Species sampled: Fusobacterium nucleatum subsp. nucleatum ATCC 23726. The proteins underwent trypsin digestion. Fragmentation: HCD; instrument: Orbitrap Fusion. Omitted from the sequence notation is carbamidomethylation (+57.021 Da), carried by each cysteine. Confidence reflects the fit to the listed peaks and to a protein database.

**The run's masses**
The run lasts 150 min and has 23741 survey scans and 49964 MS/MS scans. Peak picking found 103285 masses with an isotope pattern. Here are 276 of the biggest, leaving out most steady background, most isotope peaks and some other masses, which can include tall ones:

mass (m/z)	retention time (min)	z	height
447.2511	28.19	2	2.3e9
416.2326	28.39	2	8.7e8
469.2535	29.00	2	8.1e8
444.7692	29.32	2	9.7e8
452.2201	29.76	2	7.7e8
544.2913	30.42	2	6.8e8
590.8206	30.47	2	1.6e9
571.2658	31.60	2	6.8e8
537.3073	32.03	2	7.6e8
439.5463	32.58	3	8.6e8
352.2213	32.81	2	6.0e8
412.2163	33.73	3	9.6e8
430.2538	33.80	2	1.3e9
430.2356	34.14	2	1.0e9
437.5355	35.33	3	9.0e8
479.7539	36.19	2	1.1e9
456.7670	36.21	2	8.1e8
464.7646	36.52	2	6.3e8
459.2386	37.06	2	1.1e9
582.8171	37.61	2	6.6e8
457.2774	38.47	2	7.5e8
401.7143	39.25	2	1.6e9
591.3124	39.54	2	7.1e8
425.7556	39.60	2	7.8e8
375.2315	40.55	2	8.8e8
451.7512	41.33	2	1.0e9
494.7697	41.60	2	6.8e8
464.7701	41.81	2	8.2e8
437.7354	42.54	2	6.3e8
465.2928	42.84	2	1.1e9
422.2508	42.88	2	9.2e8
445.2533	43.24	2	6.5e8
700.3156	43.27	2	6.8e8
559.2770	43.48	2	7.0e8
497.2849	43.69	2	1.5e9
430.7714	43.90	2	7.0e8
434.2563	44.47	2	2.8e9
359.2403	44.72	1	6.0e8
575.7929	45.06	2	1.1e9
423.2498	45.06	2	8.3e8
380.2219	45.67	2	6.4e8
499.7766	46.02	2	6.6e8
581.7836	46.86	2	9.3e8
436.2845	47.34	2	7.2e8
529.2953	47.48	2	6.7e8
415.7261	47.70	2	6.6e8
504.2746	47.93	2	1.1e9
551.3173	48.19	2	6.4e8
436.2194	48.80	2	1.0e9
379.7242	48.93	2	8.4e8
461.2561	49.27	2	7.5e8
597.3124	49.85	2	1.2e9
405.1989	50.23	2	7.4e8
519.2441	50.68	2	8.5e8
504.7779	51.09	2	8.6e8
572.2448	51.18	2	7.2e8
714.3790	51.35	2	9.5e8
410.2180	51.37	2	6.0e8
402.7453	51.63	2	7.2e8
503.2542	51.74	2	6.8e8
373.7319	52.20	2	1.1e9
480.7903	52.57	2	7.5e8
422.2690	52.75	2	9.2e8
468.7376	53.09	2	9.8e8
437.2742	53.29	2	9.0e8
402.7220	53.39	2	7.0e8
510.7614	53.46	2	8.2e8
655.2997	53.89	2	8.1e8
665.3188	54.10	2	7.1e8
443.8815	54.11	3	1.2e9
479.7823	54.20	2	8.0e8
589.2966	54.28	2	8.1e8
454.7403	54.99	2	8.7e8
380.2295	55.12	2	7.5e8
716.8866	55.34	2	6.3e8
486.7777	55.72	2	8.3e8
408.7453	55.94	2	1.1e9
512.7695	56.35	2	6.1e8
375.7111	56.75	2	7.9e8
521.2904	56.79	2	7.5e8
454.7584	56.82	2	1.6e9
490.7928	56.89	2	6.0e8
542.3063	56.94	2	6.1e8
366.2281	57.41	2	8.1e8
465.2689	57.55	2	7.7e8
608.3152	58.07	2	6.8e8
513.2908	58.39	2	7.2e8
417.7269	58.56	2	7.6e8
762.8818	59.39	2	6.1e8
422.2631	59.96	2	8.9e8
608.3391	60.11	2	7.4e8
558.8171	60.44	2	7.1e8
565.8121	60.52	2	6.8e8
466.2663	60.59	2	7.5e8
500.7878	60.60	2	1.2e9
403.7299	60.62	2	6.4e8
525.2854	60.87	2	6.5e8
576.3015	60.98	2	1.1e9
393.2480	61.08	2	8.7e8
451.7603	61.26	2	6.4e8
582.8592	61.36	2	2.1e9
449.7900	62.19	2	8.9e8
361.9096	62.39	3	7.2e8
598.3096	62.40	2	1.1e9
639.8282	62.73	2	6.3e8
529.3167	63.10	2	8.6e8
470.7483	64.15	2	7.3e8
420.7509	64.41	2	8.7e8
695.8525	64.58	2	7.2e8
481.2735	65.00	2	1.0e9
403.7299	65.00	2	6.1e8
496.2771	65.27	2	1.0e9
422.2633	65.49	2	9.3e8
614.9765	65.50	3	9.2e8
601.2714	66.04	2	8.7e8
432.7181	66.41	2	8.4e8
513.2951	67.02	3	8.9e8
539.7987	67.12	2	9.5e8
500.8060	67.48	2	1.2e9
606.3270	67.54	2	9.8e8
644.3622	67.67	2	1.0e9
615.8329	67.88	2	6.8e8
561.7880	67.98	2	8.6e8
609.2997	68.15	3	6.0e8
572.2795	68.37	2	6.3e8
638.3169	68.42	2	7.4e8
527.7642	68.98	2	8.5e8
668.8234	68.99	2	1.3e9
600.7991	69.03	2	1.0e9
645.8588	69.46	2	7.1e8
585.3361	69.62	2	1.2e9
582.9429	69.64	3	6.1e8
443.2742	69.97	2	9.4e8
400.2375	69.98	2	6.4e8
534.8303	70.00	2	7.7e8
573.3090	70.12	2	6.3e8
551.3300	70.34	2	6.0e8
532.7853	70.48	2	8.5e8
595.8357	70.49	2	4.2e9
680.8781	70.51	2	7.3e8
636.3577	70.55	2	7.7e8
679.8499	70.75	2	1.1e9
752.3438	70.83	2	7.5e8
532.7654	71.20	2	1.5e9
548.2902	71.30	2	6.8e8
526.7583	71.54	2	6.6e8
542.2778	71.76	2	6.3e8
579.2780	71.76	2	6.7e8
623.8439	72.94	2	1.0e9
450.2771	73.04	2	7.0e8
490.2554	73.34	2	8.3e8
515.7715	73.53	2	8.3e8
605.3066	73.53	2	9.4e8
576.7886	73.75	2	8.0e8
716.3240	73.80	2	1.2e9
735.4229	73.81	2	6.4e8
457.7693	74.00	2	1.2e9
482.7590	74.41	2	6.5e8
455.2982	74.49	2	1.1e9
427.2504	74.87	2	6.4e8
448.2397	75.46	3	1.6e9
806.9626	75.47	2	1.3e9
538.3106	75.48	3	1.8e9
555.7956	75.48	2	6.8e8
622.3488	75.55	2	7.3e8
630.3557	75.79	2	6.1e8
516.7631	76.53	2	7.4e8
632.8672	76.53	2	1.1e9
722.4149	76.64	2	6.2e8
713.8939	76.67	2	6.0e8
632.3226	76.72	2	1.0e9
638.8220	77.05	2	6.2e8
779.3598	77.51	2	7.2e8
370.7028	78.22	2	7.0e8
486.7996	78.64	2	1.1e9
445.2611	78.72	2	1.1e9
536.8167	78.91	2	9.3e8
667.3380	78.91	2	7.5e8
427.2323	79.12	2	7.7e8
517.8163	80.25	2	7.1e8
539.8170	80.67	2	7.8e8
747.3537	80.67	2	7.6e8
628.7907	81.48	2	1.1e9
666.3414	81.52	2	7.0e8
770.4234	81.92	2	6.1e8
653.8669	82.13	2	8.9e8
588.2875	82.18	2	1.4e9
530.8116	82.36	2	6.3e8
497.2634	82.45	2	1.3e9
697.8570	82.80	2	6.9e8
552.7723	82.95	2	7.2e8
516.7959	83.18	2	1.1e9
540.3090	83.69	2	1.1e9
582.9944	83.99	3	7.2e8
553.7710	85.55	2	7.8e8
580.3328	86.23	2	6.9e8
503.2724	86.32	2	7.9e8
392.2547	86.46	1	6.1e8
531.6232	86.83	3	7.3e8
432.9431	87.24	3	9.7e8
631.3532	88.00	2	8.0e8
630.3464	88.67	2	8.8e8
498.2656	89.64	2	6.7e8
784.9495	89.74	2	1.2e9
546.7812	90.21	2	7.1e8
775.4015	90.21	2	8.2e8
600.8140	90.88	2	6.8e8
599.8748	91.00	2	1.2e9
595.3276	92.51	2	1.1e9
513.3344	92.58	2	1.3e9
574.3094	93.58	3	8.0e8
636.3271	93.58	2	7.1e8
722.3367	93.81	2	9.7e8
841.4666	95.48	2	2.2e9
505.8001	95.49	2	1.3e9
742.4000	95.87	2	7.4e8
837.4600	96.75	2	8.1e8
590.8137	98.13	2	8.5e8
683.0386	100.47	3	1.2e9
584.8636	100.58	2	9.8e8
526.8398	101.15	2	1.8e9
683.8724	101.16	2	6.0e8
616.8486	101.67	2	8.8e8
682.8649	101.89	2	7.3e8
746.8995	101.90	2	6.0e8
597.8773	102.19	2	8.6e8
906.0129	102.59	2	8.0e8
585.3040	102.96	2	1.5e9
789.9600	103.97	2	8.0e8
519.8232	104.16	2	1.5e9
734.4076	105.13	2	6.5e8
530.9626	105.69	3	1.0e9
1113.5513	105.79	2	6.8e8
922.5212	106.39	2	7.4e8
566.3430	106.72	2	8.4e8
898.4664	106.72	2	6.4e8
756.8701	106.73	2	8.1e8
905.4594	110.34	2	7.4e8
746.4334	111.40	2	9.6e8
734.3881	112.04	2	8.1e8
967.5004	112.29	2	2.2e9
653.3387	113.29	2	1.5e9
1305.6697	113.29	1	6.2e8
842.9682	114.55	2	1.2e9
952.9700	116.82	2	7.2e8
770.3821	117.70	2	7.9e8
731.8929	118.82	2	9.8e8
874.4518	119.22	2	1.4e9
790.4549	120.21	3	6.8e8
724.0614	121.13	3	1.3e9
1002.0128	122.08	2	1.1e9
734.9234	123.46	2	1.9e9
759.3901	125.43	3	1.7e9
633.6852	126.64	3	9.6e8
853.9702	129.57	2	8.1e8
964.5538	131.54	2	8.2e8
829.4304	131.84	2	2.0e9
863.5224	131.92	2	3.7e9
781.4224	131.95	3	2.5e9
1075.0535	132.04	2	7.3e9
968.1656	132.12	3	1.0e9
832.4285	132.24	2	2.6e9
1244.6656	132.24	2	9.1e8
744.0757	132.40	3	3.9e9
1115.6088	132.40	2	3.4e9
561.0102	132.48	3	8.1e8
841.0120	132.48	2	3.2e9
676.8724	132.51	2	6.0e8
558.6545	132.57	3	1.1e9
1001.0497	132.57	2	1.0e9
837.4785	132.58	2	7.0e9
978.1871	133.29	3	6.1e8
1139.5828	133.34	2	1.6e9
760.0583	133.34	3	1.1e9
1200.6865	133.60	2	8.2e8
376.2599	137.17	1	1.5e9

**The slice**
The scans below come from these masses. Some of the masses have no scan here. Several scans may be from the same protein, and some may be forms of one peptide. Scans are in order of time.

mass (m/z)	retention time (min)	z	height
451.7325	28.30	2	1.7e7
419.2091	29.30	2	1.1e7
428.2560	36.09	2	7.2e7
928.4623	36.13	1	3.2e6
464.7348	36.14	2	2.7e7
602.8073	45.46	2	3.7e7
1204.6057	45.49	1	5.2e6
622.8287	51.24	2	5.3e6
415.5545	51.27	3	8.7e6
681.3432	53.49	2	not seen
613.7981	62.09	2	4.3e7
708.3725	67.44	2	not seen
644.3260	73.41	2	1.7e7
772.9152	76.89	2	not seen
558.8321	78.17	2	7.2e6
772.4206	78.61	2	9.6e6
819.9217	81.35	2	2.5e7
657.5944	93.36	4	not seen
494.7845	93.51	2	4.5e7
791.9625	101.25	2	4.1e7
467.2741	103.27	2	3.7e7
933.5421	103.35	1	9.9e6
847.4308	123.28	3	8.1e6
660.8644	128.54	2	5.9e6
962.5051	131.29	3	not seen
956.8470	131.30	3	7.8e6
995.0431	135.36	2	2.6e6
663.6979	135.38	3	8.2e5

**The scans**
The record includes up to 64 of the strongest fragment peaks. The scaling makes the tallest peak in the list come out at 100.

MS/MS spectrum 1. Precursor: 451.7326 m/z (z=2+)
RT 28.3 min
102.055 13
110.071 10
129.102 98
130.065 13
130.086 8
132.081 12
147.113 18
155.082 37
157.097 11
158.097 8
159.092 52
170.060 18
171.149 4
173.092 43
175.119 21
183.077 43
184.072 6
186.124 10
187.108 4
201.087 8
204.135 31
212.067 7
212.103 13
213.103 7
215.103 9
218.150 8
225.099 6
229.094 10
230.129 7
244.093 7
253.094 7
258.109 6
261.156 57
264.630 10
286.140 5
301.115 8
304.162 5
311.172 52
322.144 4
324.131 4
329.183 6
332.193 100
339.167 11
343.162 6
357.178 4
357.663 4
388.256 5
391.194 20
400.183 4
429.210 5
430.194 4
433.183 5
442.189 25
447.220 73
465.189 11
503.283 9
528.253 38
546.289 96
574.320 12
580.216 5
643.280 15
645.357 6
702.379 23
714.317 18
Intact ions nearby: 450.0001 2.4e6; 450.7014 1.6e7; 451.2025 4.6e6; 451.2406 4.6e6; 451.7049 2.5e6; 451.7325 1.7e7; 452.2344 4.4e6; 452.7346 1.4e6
Potential peptides:
* EAGVVDAGGK - confident, 99%
Assignments:
147.113,y1
204.135,y2
261.156,y3
332.193,y4
447.220,y5
546.289,y6
645.357,y7
702.379,y8
201.087,b2
258.109,b3
357.178,b4
129.102,y1-18
130.086,y1-17
186.124,y2-18
187.108,y2-17
429.210,y5-18
430.194,y5-17
183.077,b2-18
339.167,b4-18
102.055,a1
173.092,a2
329.183,a4
157.097,internal-GV
215.103,internal-VD
244.093,internal-DAG
286.140,internal-VDA
301.115,internal-DAGG
343.162,internal-VDAG

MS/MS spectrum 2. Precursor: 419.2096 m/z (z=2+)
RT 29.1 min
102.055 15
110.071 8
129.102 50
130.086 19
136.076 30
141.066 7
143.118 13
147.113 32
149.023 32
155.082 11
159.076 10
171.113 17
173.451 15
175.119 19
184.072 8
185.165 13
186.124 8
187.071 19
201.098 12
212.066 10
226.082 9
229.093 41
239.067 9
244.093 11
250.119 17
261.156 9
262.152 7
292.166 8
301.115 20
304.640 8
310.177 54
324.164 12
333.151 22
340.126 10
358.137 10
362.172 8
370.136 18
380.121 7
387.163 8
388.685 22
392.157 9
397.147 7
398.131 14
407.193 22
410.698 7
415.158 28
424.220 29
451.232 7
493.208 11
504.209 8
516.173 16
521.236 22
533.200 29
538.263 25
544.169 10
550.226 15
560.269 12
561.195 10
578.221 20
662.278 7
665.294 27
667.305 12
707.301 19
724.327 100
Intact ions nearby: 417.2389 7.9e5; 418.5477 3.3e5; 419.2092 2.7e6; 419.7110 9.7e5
Potential peptides:
* IGENNYK - confident, 98%
Assignments:
147.113,y1
310.177,y2
424.220,y3
538.263,y4
667.305,y5
724.327,y6
171.113,b2
129.102,y1-18
130.086,y1-17
292.166,y2-18
407.193,y3-17
521.236,y4-17
707.301,y6-17
143.118,a2
410.698,prec-17^2+
301.115,internal-GEN
340.126,internal-ENN-18
358.137,internal-ENN
392.157,internal-NNY
415.158,internal-GENN
102.055,imm(E)
136.076,imm(Y)

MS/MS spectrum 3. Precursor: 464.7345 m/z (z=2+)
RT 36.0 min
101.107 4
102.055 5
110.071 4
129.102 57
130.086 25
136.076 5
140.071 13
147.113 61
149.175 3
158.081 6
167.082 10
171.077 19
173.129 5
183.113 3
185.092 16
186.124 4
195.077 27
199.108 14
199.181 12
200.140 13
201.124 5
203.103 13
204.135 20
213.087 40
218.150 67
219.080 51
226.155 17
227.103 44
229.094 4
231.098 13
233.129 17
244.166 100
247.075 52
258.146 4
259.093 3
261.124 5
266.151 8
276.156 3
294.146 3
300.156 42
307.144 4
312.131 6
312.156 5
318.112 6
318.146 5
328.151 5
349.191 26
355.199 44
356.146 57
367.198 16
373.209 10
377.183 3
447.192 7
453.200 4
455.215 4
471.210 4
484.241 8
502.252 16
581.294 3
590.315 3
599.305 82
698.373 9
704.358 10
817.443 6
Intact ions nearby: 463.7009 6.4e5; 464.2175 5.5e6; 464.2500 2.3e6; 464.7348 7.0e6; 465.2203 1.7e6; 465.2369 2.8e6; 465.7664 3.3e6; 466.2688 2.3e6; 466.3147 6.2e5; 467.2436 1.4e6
Potential peptides:
* ETVPEEPK - confident, 99%
Assignments:
147.113,y1
244.166,y2
373.209,y3
502.252,y4
599.305,y5
300.156,y5^2+
698.373,y6
231.098,b2
129.102,y1-18
130.086,y1-17
226.155,y2-18
355.199,y3-18
484.241,y4-18
581.294,y5-18
213.087,b2-18
312.156,b3-18
102.055,a1
203.103,a2
173.129,internal-TV-28
183.113,internal-TV-18
199.108,internal-PE-28
201.124,internal-TV
227.103,internal-PE
259.093,internal-EE
356.146,internal-PEE
453.200,internal-PEEP
455.215,internal-VPEE
101.107,imm(K)

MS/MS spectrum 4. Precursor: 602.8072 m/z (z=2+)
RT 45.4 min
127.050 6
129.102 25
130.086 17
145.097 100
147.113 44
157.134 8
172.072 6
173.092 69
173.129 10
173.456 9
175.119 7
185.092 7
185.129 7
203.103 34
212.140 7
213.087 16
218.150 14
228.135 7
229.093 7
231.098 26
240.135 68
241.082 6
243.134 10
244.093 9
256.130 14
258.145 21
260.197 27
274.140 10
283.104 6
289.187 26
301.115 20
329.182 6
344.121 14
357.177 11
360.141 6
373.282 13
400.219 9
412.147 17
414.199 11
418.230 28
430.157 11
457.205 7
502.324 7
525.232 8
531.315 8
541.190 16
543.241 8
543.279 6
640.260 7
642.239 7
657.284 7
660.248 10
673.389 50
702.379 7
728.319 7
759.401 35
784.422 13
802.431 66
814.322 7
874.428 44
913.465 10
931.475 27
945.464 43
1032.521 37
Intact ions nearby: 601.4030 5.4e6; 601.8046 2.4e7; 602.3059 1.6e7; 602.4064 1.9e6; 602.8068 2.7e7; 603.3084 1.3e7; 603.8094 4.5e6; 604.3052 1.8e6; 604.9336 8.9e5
Potential peptides:
* TATEEGNEIIK - confident, 99%
Assignments:
147.113,y1
260.197,y2
373.282,y3
502.324,y4
673.389,y6
802.431,y7
931.475,y8
1032.521,y9
173.092,b2
274.140,b3
129.102,y1-18
130.086,y1-17
784.422,y7-18
913.465,y8-18
543.279,y10-18^2+
256.130,b3-18
814.322,b8-18
145.097,a2
172.072,internal-GN
203.103,internal-TE-28
213.087,internal-TE-18
231.098,internal-TE
243.134,internal-EI
244.093,internal-NE
283.104,internal-EGN-18
301.115,internal-EGN
357.177,internal-NEI
360.141,internal-TEE
414.199,internal-GNEI
430.157,internal-EEGN

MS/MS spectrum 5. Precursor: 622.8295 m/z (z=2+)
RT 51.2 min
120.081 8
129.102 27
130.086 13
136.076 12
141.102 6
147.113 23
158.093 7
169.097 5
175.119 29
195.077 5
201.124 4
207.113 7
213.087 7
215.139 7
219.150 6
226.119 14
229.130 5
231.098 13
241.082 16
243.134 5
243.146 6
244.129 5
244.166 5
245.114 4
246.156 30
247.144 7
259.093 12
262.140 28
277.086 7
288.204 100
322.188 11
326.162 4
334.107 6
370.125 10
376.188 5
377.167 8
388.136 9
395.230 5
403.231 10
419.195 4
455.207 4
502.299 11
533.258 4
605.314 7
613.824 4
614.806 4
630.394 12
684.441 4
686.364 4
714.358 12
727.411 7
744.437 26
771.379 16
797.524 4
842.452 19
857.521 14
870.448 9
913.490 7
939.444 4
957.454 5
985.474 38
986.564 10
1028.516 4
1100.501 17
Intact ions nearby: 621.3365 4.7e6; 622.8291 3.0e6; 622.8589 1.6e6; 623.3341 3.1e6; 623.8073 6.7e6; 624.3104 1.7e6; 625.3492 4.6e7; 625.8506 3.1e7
Potential peptides:
* EEELNKVDIR - confident, 99%
Assignments:
175.119,y1
288.204,y2
403.231,y3
502.299,y4
630.394,y5
744.437,y6
857.521,y7
986.564,y8
259.093,b2
388.136,b3
957.454,b8
158.093,y1-17
727.411,y6-17
241.082,b2-18
370.125,b3-18
939.444,b8-18
231.098,a2
613.824,prec-18^2+
215.139,internal-EL-28
243.134,internal-EL
243.146,internal-NK
Further peaks fit a co-eluting peptide: WREIEGVDDK/2 at m/z 623.81, with y1 147.113, y2 262.140, y3 377.167, y5 533.258, b5 714.358, b6 771.379, b7 870.448, b8 985.474, b9 1100.501

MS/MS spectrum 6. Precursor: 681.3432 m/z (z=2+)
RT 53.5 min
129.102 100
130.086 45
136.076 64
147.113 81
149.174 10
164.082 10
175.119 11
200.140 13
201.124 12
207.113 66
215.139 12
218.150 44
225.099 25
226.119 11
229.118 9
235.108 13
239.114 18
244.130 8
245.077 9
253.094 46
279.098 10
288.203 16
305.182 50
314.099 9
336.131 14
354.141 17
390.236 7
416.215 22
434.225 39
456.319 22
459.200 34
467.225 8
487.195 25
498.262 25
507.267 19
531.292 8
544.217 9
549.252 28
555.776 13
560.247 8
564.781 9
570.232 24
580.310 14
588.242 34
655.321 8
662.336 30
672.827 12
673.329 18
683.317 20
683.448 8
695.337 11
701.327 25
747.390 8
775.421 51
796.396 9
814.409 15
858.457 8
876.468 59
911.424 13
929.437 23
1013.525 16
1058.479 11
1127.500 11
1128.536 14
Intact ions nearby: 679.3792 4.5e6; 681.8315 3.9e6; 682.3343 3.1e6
Potential peptides:
* DKEEIDIETAAK - probable, 90%
Assignments:
147.113,y1
218.150,y2
390.236,y4
747.390,y7
244.130,b2
129.102,y1-18
130.086,y1-17
200.140,y2-18
201.124,y2-17
226.119,b2-18
672.827,prec-17^2+
673.329,prec-17^2+ 13C
Further peaks fit a co-eluting peptide: AYDHTLLDESAK/2 at m/z 681.83, with b2 235.108, y3 305.182, y4 434.225, b4 487.195, y5 549.252, b5 588.242, y6 662.336, b6 701.327, y7 775.421, b7 814.409, y8 876.468, b8 929.437, y9 1013.525, b9 1058.479

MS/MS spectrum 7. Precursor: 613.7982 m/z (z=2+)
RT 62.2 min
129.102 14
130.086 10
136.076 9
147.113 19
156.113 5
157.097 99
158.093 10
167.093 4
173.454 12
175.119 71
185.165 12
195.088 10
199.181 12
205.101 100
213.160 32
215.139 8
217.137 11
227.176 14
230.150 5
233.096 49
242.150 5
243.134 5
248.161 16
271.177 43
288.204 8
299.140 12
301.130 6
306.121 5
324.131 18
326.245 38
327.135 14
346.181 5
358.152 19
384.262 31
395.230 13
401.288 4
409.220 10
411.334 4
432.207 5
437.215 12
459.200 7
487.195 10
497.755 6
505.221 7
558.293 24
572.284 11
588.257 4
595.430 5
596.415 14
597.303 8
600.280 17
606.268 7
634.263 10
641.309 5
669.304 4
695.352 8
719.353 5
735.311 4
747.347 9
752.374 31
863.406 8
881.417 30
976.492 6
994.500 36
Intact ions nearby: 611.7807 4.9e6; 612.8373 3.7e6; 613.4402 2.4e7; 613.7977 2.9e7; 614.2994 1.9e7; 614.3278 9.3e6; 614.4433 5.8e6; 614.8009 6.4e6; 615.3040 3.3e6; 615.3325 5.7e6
Potential peptides:
* TMLEGHYFTK - confident, 99%
Assignments:
147.113,y1
248.161,y2
395.230,y3
558.293,y4
695.352,y5
752.374,y6
881.417,y7
994.500,y8
497.755,y8^2+
233.096,b2
346.181,b3
669.304,b6
129.102,y1-18
130.086,y1-17
230.150,y2-18
863.406,y7-18
432.207,y7-18^2+
976.492,y8-18
205.101,a2
641.309,a6
306.121,internal-EGH-18
324.131,internal-EGH
358.152,internal-GHY
437.215,internal-LEGH
487.195,internal-EGHY
505.221,internal-GHYF
136.076,imm(Y)

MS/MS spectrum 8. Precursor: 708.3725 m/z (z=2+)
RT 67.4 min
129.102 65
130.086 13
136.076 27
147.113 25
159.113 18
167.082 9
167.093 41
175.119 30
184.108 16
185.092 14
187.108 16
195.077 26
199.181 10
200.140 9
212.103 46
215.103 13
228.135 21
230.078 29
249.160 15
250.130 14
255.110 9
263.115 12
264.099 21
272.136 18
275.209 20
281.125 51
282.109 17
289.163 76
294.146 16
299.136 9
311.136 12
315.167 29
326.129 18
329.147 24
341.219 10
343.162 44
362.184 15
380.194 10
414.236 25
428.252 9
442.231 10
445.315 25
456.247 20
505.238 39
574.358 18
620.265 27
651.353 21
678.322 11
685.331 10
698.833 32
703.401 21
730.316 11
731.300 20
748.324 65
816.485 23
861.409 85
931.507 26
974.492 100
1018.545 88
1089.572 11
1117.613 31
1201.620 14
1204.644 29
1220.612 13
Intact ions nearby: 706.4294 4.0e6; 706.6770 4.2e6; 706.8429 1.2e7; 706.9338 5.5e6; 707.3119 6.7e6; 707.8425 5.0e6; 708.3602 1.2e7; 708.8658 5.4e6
Potential peptides:
* NPSVSDIEEGLKK - confident, 99%
Assignments:
147.113,y1
275.209,y2
445.315,y4
574.358,y5
703.401,y6
816.485,y7
931.507,y8
1018.545,y9
1117.613,y10
1204.644,y11
651.353,y12^2+
212.103,b2
299.136,b3
129.102,y1-18
130.086,y1-17
195.077,b2-17
281.125,b3-18
282.109,b3-17
380.194,b4-18
184.108,a2
428.252,internal-EGLK
Further peaks fit a co-eluting peptide: VDGGILIQDTDNR/2 at m/z 708.36, with y1 175.119, b2 215.103, y2 289.163, b4 329.147, b5 442.231, y4 505.238, y5 620.265, y6 748.324, y7 861.409, y8 974.492, y11 1201.620

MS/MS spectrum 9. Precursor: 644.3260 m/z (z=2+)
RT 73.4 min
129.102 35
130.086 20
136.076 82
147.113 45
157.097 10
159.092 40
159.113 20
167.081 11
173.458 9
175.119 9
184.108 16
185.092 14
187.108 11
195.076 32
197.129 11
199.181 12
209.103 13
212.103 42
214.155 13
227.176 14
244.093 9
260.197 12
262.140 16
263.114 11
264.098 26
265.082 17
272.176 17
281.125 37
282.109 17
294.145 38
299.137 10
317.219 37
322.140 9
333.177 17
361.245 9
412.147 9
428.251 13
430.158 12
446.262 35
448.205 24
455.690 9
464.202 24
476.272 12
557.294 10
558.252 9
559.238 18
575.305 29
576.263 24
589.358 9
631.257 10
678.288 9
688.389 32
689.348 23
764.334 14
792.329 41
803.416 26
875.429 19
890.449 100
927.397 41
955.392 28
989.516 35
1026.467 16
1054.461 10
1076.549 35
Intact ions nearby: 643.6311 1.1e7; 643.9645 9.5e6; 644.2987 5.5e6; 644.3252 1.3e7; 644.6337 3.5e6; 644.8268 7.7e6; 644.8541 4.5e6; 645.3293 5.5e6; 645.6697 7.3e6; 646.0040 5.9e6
Relative to scan 8, the neutral mass is about 128.09 Da lighter. Recurring here: that scan's b2, b3 and y1. Shifted by that mass: that scan's y4 to 317.219 (y3 here), y5 to 446.262 (y4 here), y6 to 575.305 (y5 here), y7 to 688.389 (y6 here), y8 to 803.416 (y7 here).
Potential peptides:
* NPSVSDIEEGLK - confident, 99%
Assignments:
147.113,y1
260.197,y2
317.219,y3
446.262,y4
575.305,y5
688.389,y6
803.416,y7
890.449,y8
989.516,y9
1076.549,y10
212.103,b2
299.137,b3
129.102,y1-18
130.086,y1-17
428.251,y4-18
557.294,y5-18
195.076,b2-17
281.125,b3-18
282.109,b3-17
184.108,a2
157.097,internal-PS-28
159.113,internal-SV-28
167.081,internal-PS-18
185.092,internal-PS
187.108,internal-SV
Further peaks fit a co-eluting peptide: YQDRDNYVWIQDADK/3 at m/z 643.63, with y2 262.140, y3 333.177, y4 448.205, y5 576.263, b5 678.288, y6 689.348, b6 792.329, y7 875.429, b7 955.392, b8 1054.461

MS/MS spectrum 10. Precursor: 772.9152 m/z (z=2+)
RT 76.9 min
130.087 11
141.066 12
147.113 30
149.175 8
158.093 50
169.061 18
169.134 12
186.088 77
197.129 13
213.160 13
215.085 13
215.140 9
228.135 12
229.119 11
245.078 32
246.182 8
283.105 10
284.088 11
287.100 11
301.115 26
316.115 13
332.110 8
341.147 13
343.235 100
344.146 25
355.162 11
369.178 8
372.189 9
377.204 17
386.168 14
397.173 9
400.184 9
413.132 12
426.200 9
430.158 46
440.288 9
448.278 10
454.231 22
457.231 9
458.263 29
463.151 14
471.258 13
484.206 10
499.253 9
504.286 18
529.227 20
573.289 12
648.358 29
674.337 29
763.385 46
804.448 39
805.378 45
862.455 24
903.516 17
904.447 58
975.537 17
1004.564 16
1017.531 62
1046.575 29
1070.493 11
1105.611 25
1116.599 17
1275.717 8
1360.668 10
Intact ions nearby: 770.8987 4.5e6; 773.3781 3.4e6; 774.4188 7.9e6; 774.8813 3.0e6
Potential peptides:
* VGDNIALVN(deam)GTLTEK - confident, 99%
Assignments:
147.113,y1
377.204,y3
648.358,y6
763.385,y7
862.455,y8
975.537,y9
1046.575,y10
386.168,b4
499.253,b5
130.087,y1-17
471.258,a5

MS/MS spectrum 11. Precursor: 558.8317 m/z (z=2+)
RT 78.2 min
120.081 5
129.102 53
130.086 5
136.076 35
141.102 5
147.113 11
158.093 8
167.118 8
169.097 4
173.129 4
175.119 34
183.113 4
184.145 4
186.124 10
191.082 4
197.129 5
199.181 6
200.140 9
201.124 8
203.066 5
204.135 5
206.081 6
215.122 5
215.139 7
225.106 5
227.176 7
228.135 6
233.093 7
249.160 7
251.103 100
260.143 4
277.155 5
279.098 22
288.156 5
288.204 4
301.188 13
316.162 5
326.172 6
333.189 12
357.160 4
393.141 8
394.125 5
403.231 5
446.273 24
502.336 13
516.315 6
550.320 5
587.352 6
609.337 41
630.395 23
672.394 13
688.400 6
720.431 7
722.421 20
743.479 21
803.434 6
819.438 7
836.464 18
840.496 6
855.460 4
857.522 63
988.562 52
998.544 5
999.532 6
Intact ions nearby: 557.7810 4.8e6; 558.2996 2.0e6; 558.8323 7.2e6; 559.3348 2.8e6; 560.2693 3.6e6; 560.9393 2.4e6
Potential peptides:
* KMNLQTLLR - confident, 99%
Assignments:
175.119,y1
288.204,y2
502.336,y4
630.395,y5
743.479,y6
857.522,y7
988.562,y8
260.143,b2
158.093,y1-17
840.496,y7-17
357.160,b3-17
550.320,prec-17^2+
Further peaks fit a co-eluting peptide: DYNLYLSAR/2 at m/z 557.78, with b2 279.098, y3 333.189, b3 393.141, y4 446.273, y5 609.337, y6 722.421, y7 836.464, y8 999.532

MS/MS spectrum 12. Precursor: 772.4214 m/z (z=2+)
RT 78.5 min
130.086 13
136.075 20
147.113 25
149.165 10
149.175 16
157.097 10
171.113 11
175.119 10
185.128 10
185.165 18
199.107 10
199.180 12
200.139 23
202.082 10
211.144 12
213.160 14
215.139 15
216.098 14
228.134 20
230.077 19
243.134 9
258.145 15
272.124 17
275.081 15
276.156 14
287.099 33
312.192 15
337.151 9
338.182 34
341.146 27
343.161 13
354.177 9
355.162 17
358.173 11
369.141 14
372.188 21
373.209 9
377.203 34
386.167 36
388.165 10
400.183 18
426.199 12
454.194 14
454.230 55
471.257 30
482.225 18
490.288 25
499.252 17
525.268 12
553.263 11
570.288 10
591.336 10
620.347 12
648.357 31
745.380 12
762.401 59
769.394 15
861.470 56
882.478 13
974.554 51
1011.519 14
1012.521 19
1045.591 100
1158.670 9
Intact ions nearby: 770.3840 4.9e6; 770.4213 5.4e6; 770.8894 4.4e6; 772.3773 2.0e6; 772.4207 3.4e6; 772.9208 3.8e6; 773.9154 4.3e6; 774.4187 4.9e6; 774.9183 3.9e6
Relative to scan 10, the neutral mass is about 0.99 Da lighter. The peaks in common include scan 10's b4, b5, y1, y3 and y6. Shifted by that mass: that scan's y7 to 762.401, y8 to 861.470, y9 to 974.554, y10 to 1045.591.
Potential peptides:
* VGDNIALVNGTLTEK - confident, 99%
Assignments:
147.113,y1
276.156,y2
377.203,y3
490.288,y4
591.336,y5
648.357,y6
762.401,y7
861.470,y8
974.554,y9
1045.591,y10
1158.670,y11
157.097,b2
272.124,b3
386.167,b4
499.252,b5
570.288,b6
130.086,y1-17
258.145,y2-18
745.380,y7-17
369.141,b4-17
482.225,b5-17
553.263,b6-17
358.173,a4
471.257,a5
185.128,internal-IA
185.165,internal-LV-28
200.139,internal-NI-28
202.082,internal-DN-28
213.160,internal-LV
215.139,internal-TL
228.134,internal-NI
230.077,internal-DN
287.099,internal-GDN
343.161,internal-DNI
372.188,internal-VNGT
373.209,internal-GTLT
400.183,internal-GDNI

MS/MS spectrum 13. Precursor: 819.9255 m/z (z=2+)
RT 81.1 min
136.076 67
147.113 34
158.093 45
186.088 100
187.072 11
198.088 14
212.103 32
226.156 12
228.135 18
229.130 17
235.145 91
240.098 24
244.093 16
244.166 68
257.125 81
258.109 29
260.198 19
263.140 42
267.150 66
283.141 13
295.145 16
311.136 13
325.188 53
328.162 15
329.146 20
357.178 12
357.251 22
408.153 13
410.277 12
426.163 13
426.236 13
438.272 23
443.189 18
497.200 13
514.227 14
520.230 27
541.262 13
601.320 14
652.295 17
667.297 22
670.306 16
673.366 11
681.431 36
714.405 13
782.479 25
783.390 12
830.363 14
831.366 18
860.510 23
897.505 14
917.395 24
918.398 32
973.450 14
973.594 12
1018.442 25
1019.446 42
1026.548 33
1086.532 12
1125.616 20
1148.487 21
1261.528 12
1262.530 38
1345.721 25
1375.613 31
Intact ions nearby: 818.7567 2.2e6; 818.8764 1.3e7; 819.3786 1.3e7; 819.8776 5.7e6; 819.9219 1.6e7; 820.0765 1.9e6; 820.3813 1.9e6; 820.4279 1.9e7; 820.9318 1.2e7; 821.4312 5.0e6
Potential peptides:
* NAAADAVEDTPNLLPK - probable, 90%
Assignments:
147.113,y1
244.166,y2
357.251,y3
681.431,y6
782.479,y7
897.505,y8
1026.548,y9
1125.616,y10
186.088,b2
257.125,b3
328.162,b4
443.189,b5
514.227,b6
226.156,y2-18
240.098,b3-17
311.136,b4-17
426.163,b5-17
497.200,b6-17
158.093,a2
229.130,a3
258.109,internal-AAD
325.188,internal-PNL
329.146,internal-AAAD
357.178,internal-ADAV
426.236,internal-TPNL
438.272,internal-PNLL
Further peaks fit a co-eluting peptide: YVLNETSYFGAGCR/2 at m/z 818.88, with b2 263.140, y5 520.230, y6 667.297, y7 830.363, y8 917.395, y9 1018.442, y11 1261.528

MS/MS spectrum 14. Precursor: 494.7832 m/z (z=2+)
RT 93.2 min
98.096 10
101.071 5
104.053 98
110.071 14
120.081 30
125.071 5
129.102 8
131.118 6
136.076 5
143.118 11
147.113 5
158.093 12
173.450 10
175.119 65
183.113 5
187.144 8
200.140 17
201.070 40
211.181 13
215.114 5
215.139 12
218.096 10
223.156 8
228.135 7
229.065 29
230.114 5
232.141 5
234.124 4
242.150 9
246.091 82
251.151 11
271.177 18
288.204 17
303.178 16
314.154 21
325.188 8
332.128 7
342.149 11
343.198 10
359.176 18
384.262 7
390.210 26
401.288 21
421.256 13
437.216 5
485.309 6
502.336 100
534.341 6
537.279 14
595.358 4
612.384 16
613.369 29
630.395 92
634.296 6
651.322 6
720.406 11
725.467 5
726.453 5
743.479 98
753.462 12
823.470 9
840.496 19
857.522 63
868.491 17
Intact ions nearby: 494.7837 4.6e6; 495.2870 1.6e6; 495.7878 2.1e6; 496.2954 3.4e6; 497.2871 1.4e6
Compared with scan 11, this peptide measures about 128.10 Da lighter. Recurring here: scan 11's y1, y2, y4, y5, y6 and y7.
Potential peptides:
* MNLQTLLR - confident, 99%
Assignments:
175.119,y1
288.204,y2
401.288,y3
502.336,y4
630.395,y5
743.479,y6
857.522,y7
246.091,b2
359.176,b3
158.093,y1-17
271.177,y2-17
384.262,y3-17
485.309,y4-17
612.384,y5-18
613.369,y5-17
725.467,y6-18
726.453,y6-17
840.496,y7-17
229.065,b2-17
342.149,b3-17
218.096,a2
187.144,internal-TL-28
200.140,internal-NL-28
215.139,internal-TL
228.135,internal-NL
230.114,internal-QT
242.150,internal-LQ
325.188,internal-LQT-18
343.198,internal-LQT
101.071,imm(Q)
104.053,imm(M)
Further peaks fit a co-eluting peptide: GLIHIGEINFSAGR/3 at m/z 495.27, with y2 232.141, y3 303.178, y4 390.210, b4 421.256, b5 534.341, y5 537.279, y6 651.322, b7 720.406

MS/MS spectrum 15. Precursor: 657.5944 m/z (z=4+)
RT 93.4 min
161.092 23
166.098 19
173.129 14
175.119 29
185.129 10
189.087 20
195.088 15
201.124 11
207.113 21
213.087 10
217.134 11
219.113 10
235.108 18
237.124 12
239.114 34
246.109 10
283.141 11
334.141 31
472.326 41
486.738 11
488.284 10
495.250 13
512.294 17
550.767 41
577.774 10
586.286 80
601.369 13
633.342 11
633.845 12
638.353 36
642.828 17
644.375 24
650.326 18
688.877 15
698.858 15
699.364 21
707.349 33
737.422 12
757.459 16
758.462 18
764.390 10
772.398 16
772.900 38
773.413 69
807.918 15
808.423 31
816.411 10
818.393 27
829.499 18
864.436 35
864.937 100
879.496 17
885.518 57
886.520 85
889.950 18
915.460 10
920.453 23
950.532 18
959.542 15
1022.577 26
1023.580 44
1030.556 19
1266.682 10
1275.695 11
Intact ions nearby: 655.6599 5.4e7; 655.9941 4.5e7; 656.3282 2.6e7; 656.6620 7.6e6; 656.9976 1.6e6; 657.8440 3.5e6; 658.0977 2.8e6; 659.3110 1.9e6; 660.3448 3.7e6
Potential peptides:
* THIHTNNPGQALEIAGSLGDLNNIK - confident, 99%
Assignments:
488.284,y4
601.369,y5
773.413,y7
1030.556,y10
239.114,b2
818.393,b7
486.738,b9^2+
550.767,b10^2+
586.286,b11^2+
642.828,b12^2+
707.349,b13^2+
699.364,y6-17
577.774,b11-17^2+
283.141,internal-PGQ

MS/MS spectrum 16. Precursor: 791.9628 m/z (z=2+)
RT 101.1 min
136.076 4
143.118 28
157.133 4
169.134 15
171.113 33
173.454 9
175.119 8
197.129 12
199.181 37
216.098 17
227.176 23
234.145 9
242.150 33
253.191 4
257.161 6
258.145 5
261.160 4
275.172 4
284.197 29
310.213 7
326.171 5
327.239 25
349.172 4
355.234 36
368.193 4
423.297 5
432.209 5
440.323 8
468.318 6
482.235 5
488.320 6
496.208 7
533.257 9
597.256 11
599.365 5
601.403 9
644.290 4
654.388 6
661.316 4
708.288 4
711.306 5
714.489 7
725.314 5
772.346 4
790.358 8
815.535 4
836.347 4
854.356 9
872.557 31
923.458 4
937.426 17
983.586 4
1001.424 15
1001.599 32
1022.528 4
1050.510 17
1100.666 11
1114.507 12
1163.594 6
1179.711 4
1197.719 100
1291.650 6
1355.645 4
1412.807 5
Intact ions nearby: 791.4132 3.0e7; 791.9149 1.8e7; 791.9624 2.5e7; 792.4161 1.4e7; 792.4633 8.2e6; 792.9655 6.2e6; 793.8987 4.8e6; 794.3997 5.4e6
Potential peptides:
* AVSQPVEGTILTVIR - confident, 99%
Assignments:
175.119,y1
488.320,y4
601.403,y5
714.489,y6
815.535,y7
872.557,y8
1001.599,y9
1100.666,y10
1197.719,y11
599.365,y11^2+
1412.807,y13
171.113,b2
258.145,b3
983.586,y9-18
1179.711,y11-18
654.388,y12-18^2+
368.193,b4-18
143.118,a2
326.171,internal-PVE
Further peaks fit a co-eluting peptide: ILGAILFEQTM(ox)DSK/2 at m/z 791.41, with b2 227.176, y2 234.145, b3 284.197, y3 349.172, b4 355.234, b5 468.318, y4 496.208, y5 597.256, y6 725.314, y7 854.356, y8 1001.424, y9 1114.507, y12 1355.645

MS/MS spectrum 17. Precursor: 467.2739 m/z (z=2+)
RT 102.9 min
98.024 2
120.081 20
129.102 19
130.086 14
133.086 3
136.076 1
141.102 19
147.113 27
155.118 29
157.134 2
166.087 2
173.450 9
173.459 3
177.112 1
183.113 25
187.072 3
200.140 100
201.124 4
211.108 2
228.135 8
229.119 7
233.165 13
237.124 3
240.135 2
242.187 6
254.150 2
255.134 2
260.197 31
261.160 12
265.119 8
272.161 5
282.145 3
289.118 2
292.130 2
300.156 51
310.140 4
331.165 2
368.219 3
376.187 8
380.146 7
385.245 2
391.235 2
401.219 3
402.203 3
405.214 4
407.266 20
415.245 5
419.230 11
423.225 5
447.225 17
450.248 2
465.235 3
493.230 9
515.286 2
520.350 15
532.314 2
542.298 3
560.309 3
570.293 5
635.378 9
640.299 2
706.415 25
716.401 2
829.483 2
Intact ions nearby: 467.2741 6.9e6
Potential peptides:
* NIADLFLK - confident, 99%
Assignments:
147.113,y1
260.197,y2
407.266,y3
520.350,y4
635.378,y5
706.415,y6
228.135,b2
129.102,y1-18
130.086,y1-17
242.187,y2-18
211.108,b2-17
282.145,b3-17
200.140,a2
187.072,internal-AD
201.124,internal-DL-28
229.119,internal-DL
233.165,internal-LF-28
261.160,internal-LF
300.156,internal-IAD
376.187,internal-DLF
447.225,internal-ADLF
120.081,imm(F)

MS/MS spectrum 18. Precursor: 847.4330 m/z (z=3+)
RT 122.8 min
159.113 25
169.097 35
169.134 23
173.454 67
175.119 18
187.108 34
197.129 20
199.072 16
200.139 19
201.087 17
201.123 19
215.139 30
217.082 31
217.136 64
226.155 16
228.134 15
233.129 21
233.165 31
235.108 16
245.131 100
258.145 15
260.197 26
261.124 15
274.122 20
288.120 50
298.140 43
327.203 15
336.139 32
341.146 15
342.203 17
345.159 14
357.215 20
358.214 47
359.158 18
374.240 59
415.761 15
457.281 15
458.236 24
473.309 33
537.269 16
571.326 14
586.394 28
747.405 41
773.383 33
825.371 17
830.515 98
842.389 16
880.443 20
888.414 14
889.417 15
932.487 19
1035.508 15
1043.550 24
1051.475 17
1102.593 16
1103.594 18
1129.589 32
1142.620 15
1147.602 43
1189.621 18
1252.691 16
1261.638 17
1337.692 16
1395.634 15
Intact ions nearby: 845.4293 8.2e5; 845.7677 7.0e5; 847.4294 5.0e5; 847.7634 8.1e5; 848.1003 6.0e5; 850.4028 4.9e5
Potential peptides:
* VSEAAMAYDGPKDDFIPFLVNLK - probable, 90%
Assignments:
260.197,y2
374.240,y3
473.309,y4
586.394,y5
830.515,y7
415.761,y7^2+
187.108,b2
357.215,y3-17
932.487,y16-17^2+
169.097,b2-18
298.140,b3-18
159.113,a2
274.122,internal-AAM
288.120,internal-SEA
327.203,internal-LVN
345.159,internal-AAMA
358.214,internal-FIP
359.158,internal-KDD
457.281,internal-PFLV
571.326,internal-PFLVN

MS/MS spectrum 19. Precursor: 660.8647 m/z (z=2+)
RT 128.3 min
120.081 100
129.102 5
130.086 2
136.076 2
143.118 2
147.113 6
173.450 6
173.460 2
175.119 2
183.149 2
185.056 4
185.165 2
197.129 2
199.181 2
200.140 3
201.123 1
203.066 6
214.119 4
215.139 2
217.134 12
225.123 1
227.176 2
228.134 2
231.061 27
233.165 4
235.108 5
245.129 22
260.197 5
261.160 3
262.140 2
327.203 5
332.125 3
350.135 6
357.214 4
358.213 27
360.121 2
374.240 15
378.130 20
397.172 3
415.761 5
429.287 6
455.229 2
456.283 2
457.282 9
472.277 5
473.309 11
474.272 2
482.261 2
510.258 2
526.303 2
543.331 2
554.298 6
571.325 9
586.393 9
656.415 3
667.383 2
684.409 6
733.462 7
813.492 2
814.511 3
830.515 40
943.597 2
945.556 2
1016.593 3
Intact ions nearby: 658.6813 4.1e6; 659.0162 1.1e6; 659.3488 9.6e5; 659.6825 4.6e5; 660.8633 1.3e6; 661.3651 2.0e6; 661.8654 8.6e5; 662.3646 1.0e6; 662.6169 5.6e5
Relative to scan 18, the neutral mass is about 1219.56 Da lighter. Recurring here: that scan's y2, y3, y4, y5, y7 and y7^2+.
Potential peptides:
* DDFIPFLVNLK - confident, 99%
Assignments:
147.113,y1
260.197,y2
374.240,y3
473.309,y4
586.393,y5
733.462,y6
830.515,y7
415.761,y7^2+
943.597,y8
231.061,b2
378.130,b3
129.102,y1-18
130.086,y1-17
357.214,y3-17
456.283,y4-17
813.492,y7-17
360.121,b3-18
203.066,a2
350.135,a3
200.140,internal-NL-28
214.119,internal-VN
217.134,internal-PF-28
228.134,internal-NL
233.165,internal-FI-28
245.129,internal-PF
261.160,internal-FI
327.203,internal-LVN
358.213,internal-FIP
457.282,internal-PFLV
474.272,internal-FLVN
571.325,internal-PFLVN
684.409,internal-PFLVNL
120.081,imm(F)

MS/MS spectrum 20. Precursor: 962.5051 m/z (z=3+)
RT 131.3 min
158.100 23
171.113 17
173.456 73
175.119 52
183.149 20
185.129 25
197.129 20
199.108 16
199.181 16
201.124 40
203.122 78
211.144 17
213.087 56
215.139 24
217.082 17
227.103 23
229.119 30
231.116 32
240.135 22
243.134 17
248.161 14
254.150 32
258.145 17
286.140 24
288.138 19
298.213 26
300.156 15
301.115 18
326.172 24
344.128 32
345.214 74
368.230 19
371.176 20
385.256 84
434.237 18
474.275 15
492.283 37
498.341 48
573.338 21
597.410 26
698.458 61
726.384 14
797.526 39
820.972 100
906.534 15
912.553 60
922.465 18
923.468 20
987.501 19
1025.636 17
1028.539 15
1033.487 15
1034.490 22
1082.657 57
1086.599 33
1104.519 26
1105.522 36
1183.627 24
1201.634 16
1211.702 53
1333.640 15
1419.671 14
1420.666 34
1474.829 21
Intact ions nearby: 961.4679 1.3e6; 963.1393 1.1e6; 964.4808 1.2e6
Potential peptides:
* IAILTDSASDLTPDM(ox)IEGLDVTVIPIR as its M+1 isotope - possible, 45%
* IAILTDSASDITPDM(ox)IEGLDVTVIPIR as its M+1 isotope - possible, 45%
Leucine and isoleucine cannot be told apart here.
Assignments (first sequence):
175.119,y1
385.256,y3
498.341,y4
597.410,y5
698.458,y6
797.526,y7
912.553,y8
1025.636,y9
1082.657,y10
1211.702,y11
185.129,b2
298.213,b3
987.501,b10
1201.634,b12
368.230,y3-17
1183.627,b12-18
286.140,internal-GLD
300.156,internal-IEG

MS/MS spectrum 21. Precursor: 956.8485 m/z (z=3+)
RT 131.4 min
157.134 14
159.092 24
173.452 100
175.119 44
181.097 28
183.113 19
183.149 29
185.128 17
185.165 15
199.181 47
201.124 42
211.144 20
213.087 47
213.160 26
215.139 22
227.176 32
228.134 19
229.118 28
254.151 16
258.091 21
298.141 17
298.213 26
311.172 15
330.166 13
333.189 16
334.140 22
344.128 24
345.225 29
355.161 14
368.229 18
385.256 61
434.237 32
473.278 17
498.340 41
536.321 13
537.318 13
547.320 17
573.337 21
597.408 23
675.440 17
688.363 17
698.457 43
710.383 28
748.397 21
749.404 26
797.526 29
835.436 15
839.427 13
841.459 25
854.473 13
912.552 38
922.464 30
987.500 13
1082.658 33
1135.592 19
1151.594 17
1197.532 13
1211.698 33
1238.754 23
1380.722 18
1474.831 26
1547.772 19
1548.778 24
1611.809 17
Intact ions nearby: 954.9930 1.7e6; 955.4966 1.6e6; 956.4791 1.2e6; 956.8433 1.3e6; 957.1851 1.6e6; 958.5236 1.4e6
Potential peptides:
* IAILTDSASDLTPDMIEGLDVTVIPIR - possible, 45%
* IAILTDSASDITPDMIEGLDVTVIPIR - possible, 45%
Leucine and isoleucine cannot be told apart here.
Assignments (first sequence):
175.119,y1
385.256,y3
498.340,y4
597.408,y5
698.457,y6
797.526,y7
912.552,y8
1082.658,y10
1211.698,y11
185.128,b2
298.213,b3
987.500,b10
368.229,y3-17
157.134,a2
330.166,internal-LTD
344.128,internal-PDM

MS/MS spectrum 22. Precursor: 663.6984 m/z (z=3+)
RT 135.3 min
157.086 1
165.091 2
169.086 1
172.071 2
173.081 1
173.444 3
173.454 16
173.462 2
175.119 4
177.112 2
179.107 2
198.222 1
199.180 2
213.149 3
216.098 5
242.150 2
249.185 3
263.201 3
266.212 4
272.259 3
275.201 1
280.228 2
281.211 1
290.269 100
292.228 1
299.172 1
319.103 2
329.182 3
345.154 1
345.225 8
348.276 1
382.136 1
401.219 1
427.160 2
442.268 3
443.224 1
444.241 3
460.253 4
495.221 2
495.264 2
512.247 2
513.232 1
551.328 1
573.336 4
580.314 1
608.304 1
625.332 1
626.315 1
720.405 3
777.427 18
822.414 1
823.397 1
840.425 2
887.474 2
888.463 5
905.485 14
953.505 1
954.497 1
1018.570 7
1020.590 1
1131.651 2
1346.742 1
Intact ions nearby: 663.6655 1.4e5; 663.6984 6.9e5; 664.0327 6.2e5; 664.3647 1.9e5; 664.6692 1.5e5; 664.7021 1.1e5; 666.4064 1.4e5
Potential peptides:
* GNSGTILSQIIQGFLDAVR - confident, 99%
Assignments:
175.119,y1
345.225,y3
460.253,y4
573.336,y5
720.405,y6
777.427,y7
905.485,y8
1018.570,y9
1131.651,y10
1346.742,y12
172.071,b2
443.224,y4-17
887.474,y8-18
888.463,y8-17
444.241,y8-18^2+
512.247,b6-18
513.232,b6-17
625.332,b7-18
626.315,b7-17
840.425,b9-18
953.505,b10-18
954.497,b10-17
299.172,internal-IQG
329.182,internal-LSQ
442.268,internal-ILSQ

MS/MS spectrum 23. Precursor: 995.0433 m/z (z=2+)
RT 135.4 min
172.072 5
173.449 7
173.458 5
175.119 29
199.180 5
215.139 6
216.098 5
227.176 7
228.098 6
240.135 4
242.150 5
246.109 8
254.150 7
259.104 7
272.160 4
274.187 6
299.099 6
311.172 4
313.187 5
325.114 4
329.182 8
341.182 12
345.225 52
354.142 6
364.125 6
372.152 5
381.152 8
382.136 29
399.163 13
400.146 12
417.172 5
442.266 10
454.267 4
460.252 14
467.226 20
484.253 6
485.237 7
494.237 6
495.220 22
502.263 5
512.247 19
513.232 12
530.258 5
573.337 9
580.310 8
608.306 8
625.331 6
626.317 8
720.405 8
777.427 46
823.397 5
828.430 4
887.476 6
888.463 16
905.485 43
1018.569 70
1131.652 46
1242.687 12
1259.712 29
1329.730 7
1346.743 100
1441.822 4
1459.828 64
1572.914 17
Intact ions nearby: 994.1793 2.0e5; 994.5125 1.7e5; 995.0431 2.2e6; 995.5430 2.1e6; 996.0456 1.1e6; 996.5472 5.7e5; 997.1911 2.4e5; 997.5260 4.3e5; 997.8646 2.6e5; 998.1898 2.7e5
The same neutral mass as scan 22, in a different charge state and at about the same time. The peaks in common include that scan's y4, y5, y6, y7, y8, y9, y10 and y12.
Potential peptides:
* GNSGTILSQIIQGFLDAVR - confident, 99%
Assignments:
175.119,y1
274.187,y2
345.225,y3
460.252,y4
573.337,y5
720.405,y6
777.427,y7
905.485,y8
1018.569,y9
1131.652,y10
1259.712,y11
1346.743,y12
1459.828,y13
1572.914,y14
172.072,b2
259.104,b3
417.172,b5
530.258,b6
887.476,y8-18
888.463,y8-17
1242.687,y11-17
1441.822,y13-18
299.099,b4-17
399.163,b5-18
400.146,b5-17
512.247,b6-18
513.232,b6-17
625.331,b7-18
626.317,b7-17
502.263,a6
199.180,internal-IL-28
215.139,internal-TI
216.098,internal-SQ
227.176,internal-IL
228.098,internal-SGT-18
242.150,internal-QI
246.109,internal-SGT
254.150,internal-GTI-18
272.160,internal-GTI
311.172,internal-LSQ-18
329.182,internal-LSQ
442.266,internal-ILSQ

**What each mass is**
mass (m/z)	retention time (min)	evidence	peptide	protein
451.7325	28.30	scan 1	EAGVVDAGGK	degV
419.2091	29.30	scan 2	IGENNYK	degV
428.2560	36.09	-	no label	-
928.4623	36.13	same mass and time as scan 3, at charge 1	ETVPEEPK	degV
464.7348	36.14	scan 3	ETVPEEPK	degV
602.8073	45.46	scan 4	TATEEGNEIIK	degV
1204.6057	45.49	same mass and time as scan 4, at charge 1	TATEEGNEIIK	degV
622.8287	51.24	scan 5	EEELNKVDIR	degV
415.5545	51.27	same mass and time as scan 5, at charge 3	EEELNKVDIR	degV
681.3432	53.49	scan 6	DKEEIDIETAAK	degV
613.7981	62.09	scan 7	TMLEGHYFTK	degV
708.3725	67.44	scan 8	NPSVSDIEEGLKK	degV
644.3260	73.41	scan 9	NPSVSDIEEGLK	degV
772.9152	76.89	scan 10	VGDNIALVN(deam)GTLTEK	degV
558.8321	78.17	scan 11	KMNLQTLLR	degV
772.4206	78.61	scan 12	VGDNIALVNGTLTEK	degV
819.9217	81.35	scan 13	NAAADAVEDTPNLLPK	degV
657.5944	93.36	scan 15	THIHTNNPGQALEIAGSLGDLNNIK	degV
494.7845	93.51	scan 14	MNLQTLLR	degV
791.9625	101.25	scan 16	AVSQPVEGTILTVIR	degV
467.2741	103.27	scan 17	NIADLFLK	degV
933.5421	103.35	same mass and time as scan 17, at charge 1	NIADLFLK	degV
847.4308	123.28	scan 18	VSEAAMAYDGPKDDFIPFLVNLK	degV
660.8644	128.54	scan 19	DDFIPFLVNLK	degV
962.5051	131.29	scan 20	IAILTDSASDLTPDM(ox)IEGLDVTVIPIR as its M+1 isotope (I or L uncertain)	degV
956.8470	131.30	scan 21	IAILTDSASDLTPDMIEGLDVTVIPIR (I or L uncertain)	degV
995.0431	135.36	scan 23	GNSGTILSQIIQGFLDAVR	degV
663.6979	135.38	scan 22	GNSGTILSQIIQGFLDAVR	degV

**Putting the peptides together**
- Scans 1, 2, 3, 4, 5, 6, 7, 8, 9, 10, 11, 12, 13, 14, 15, 16, 17, 18, 19, 20, 21, 22 and 23: 20 peptides of DAK2 domain fusion protein YloV (degV, D5REZ9). These scans cover residues 85-115, 127-141, 143-181, 184-193, 279-303, 318-327, 332-339, 361-368, 382-394, 431-440, 443-451, 477-491, 521-531, 564-590 and 593-599 of its 845 residues.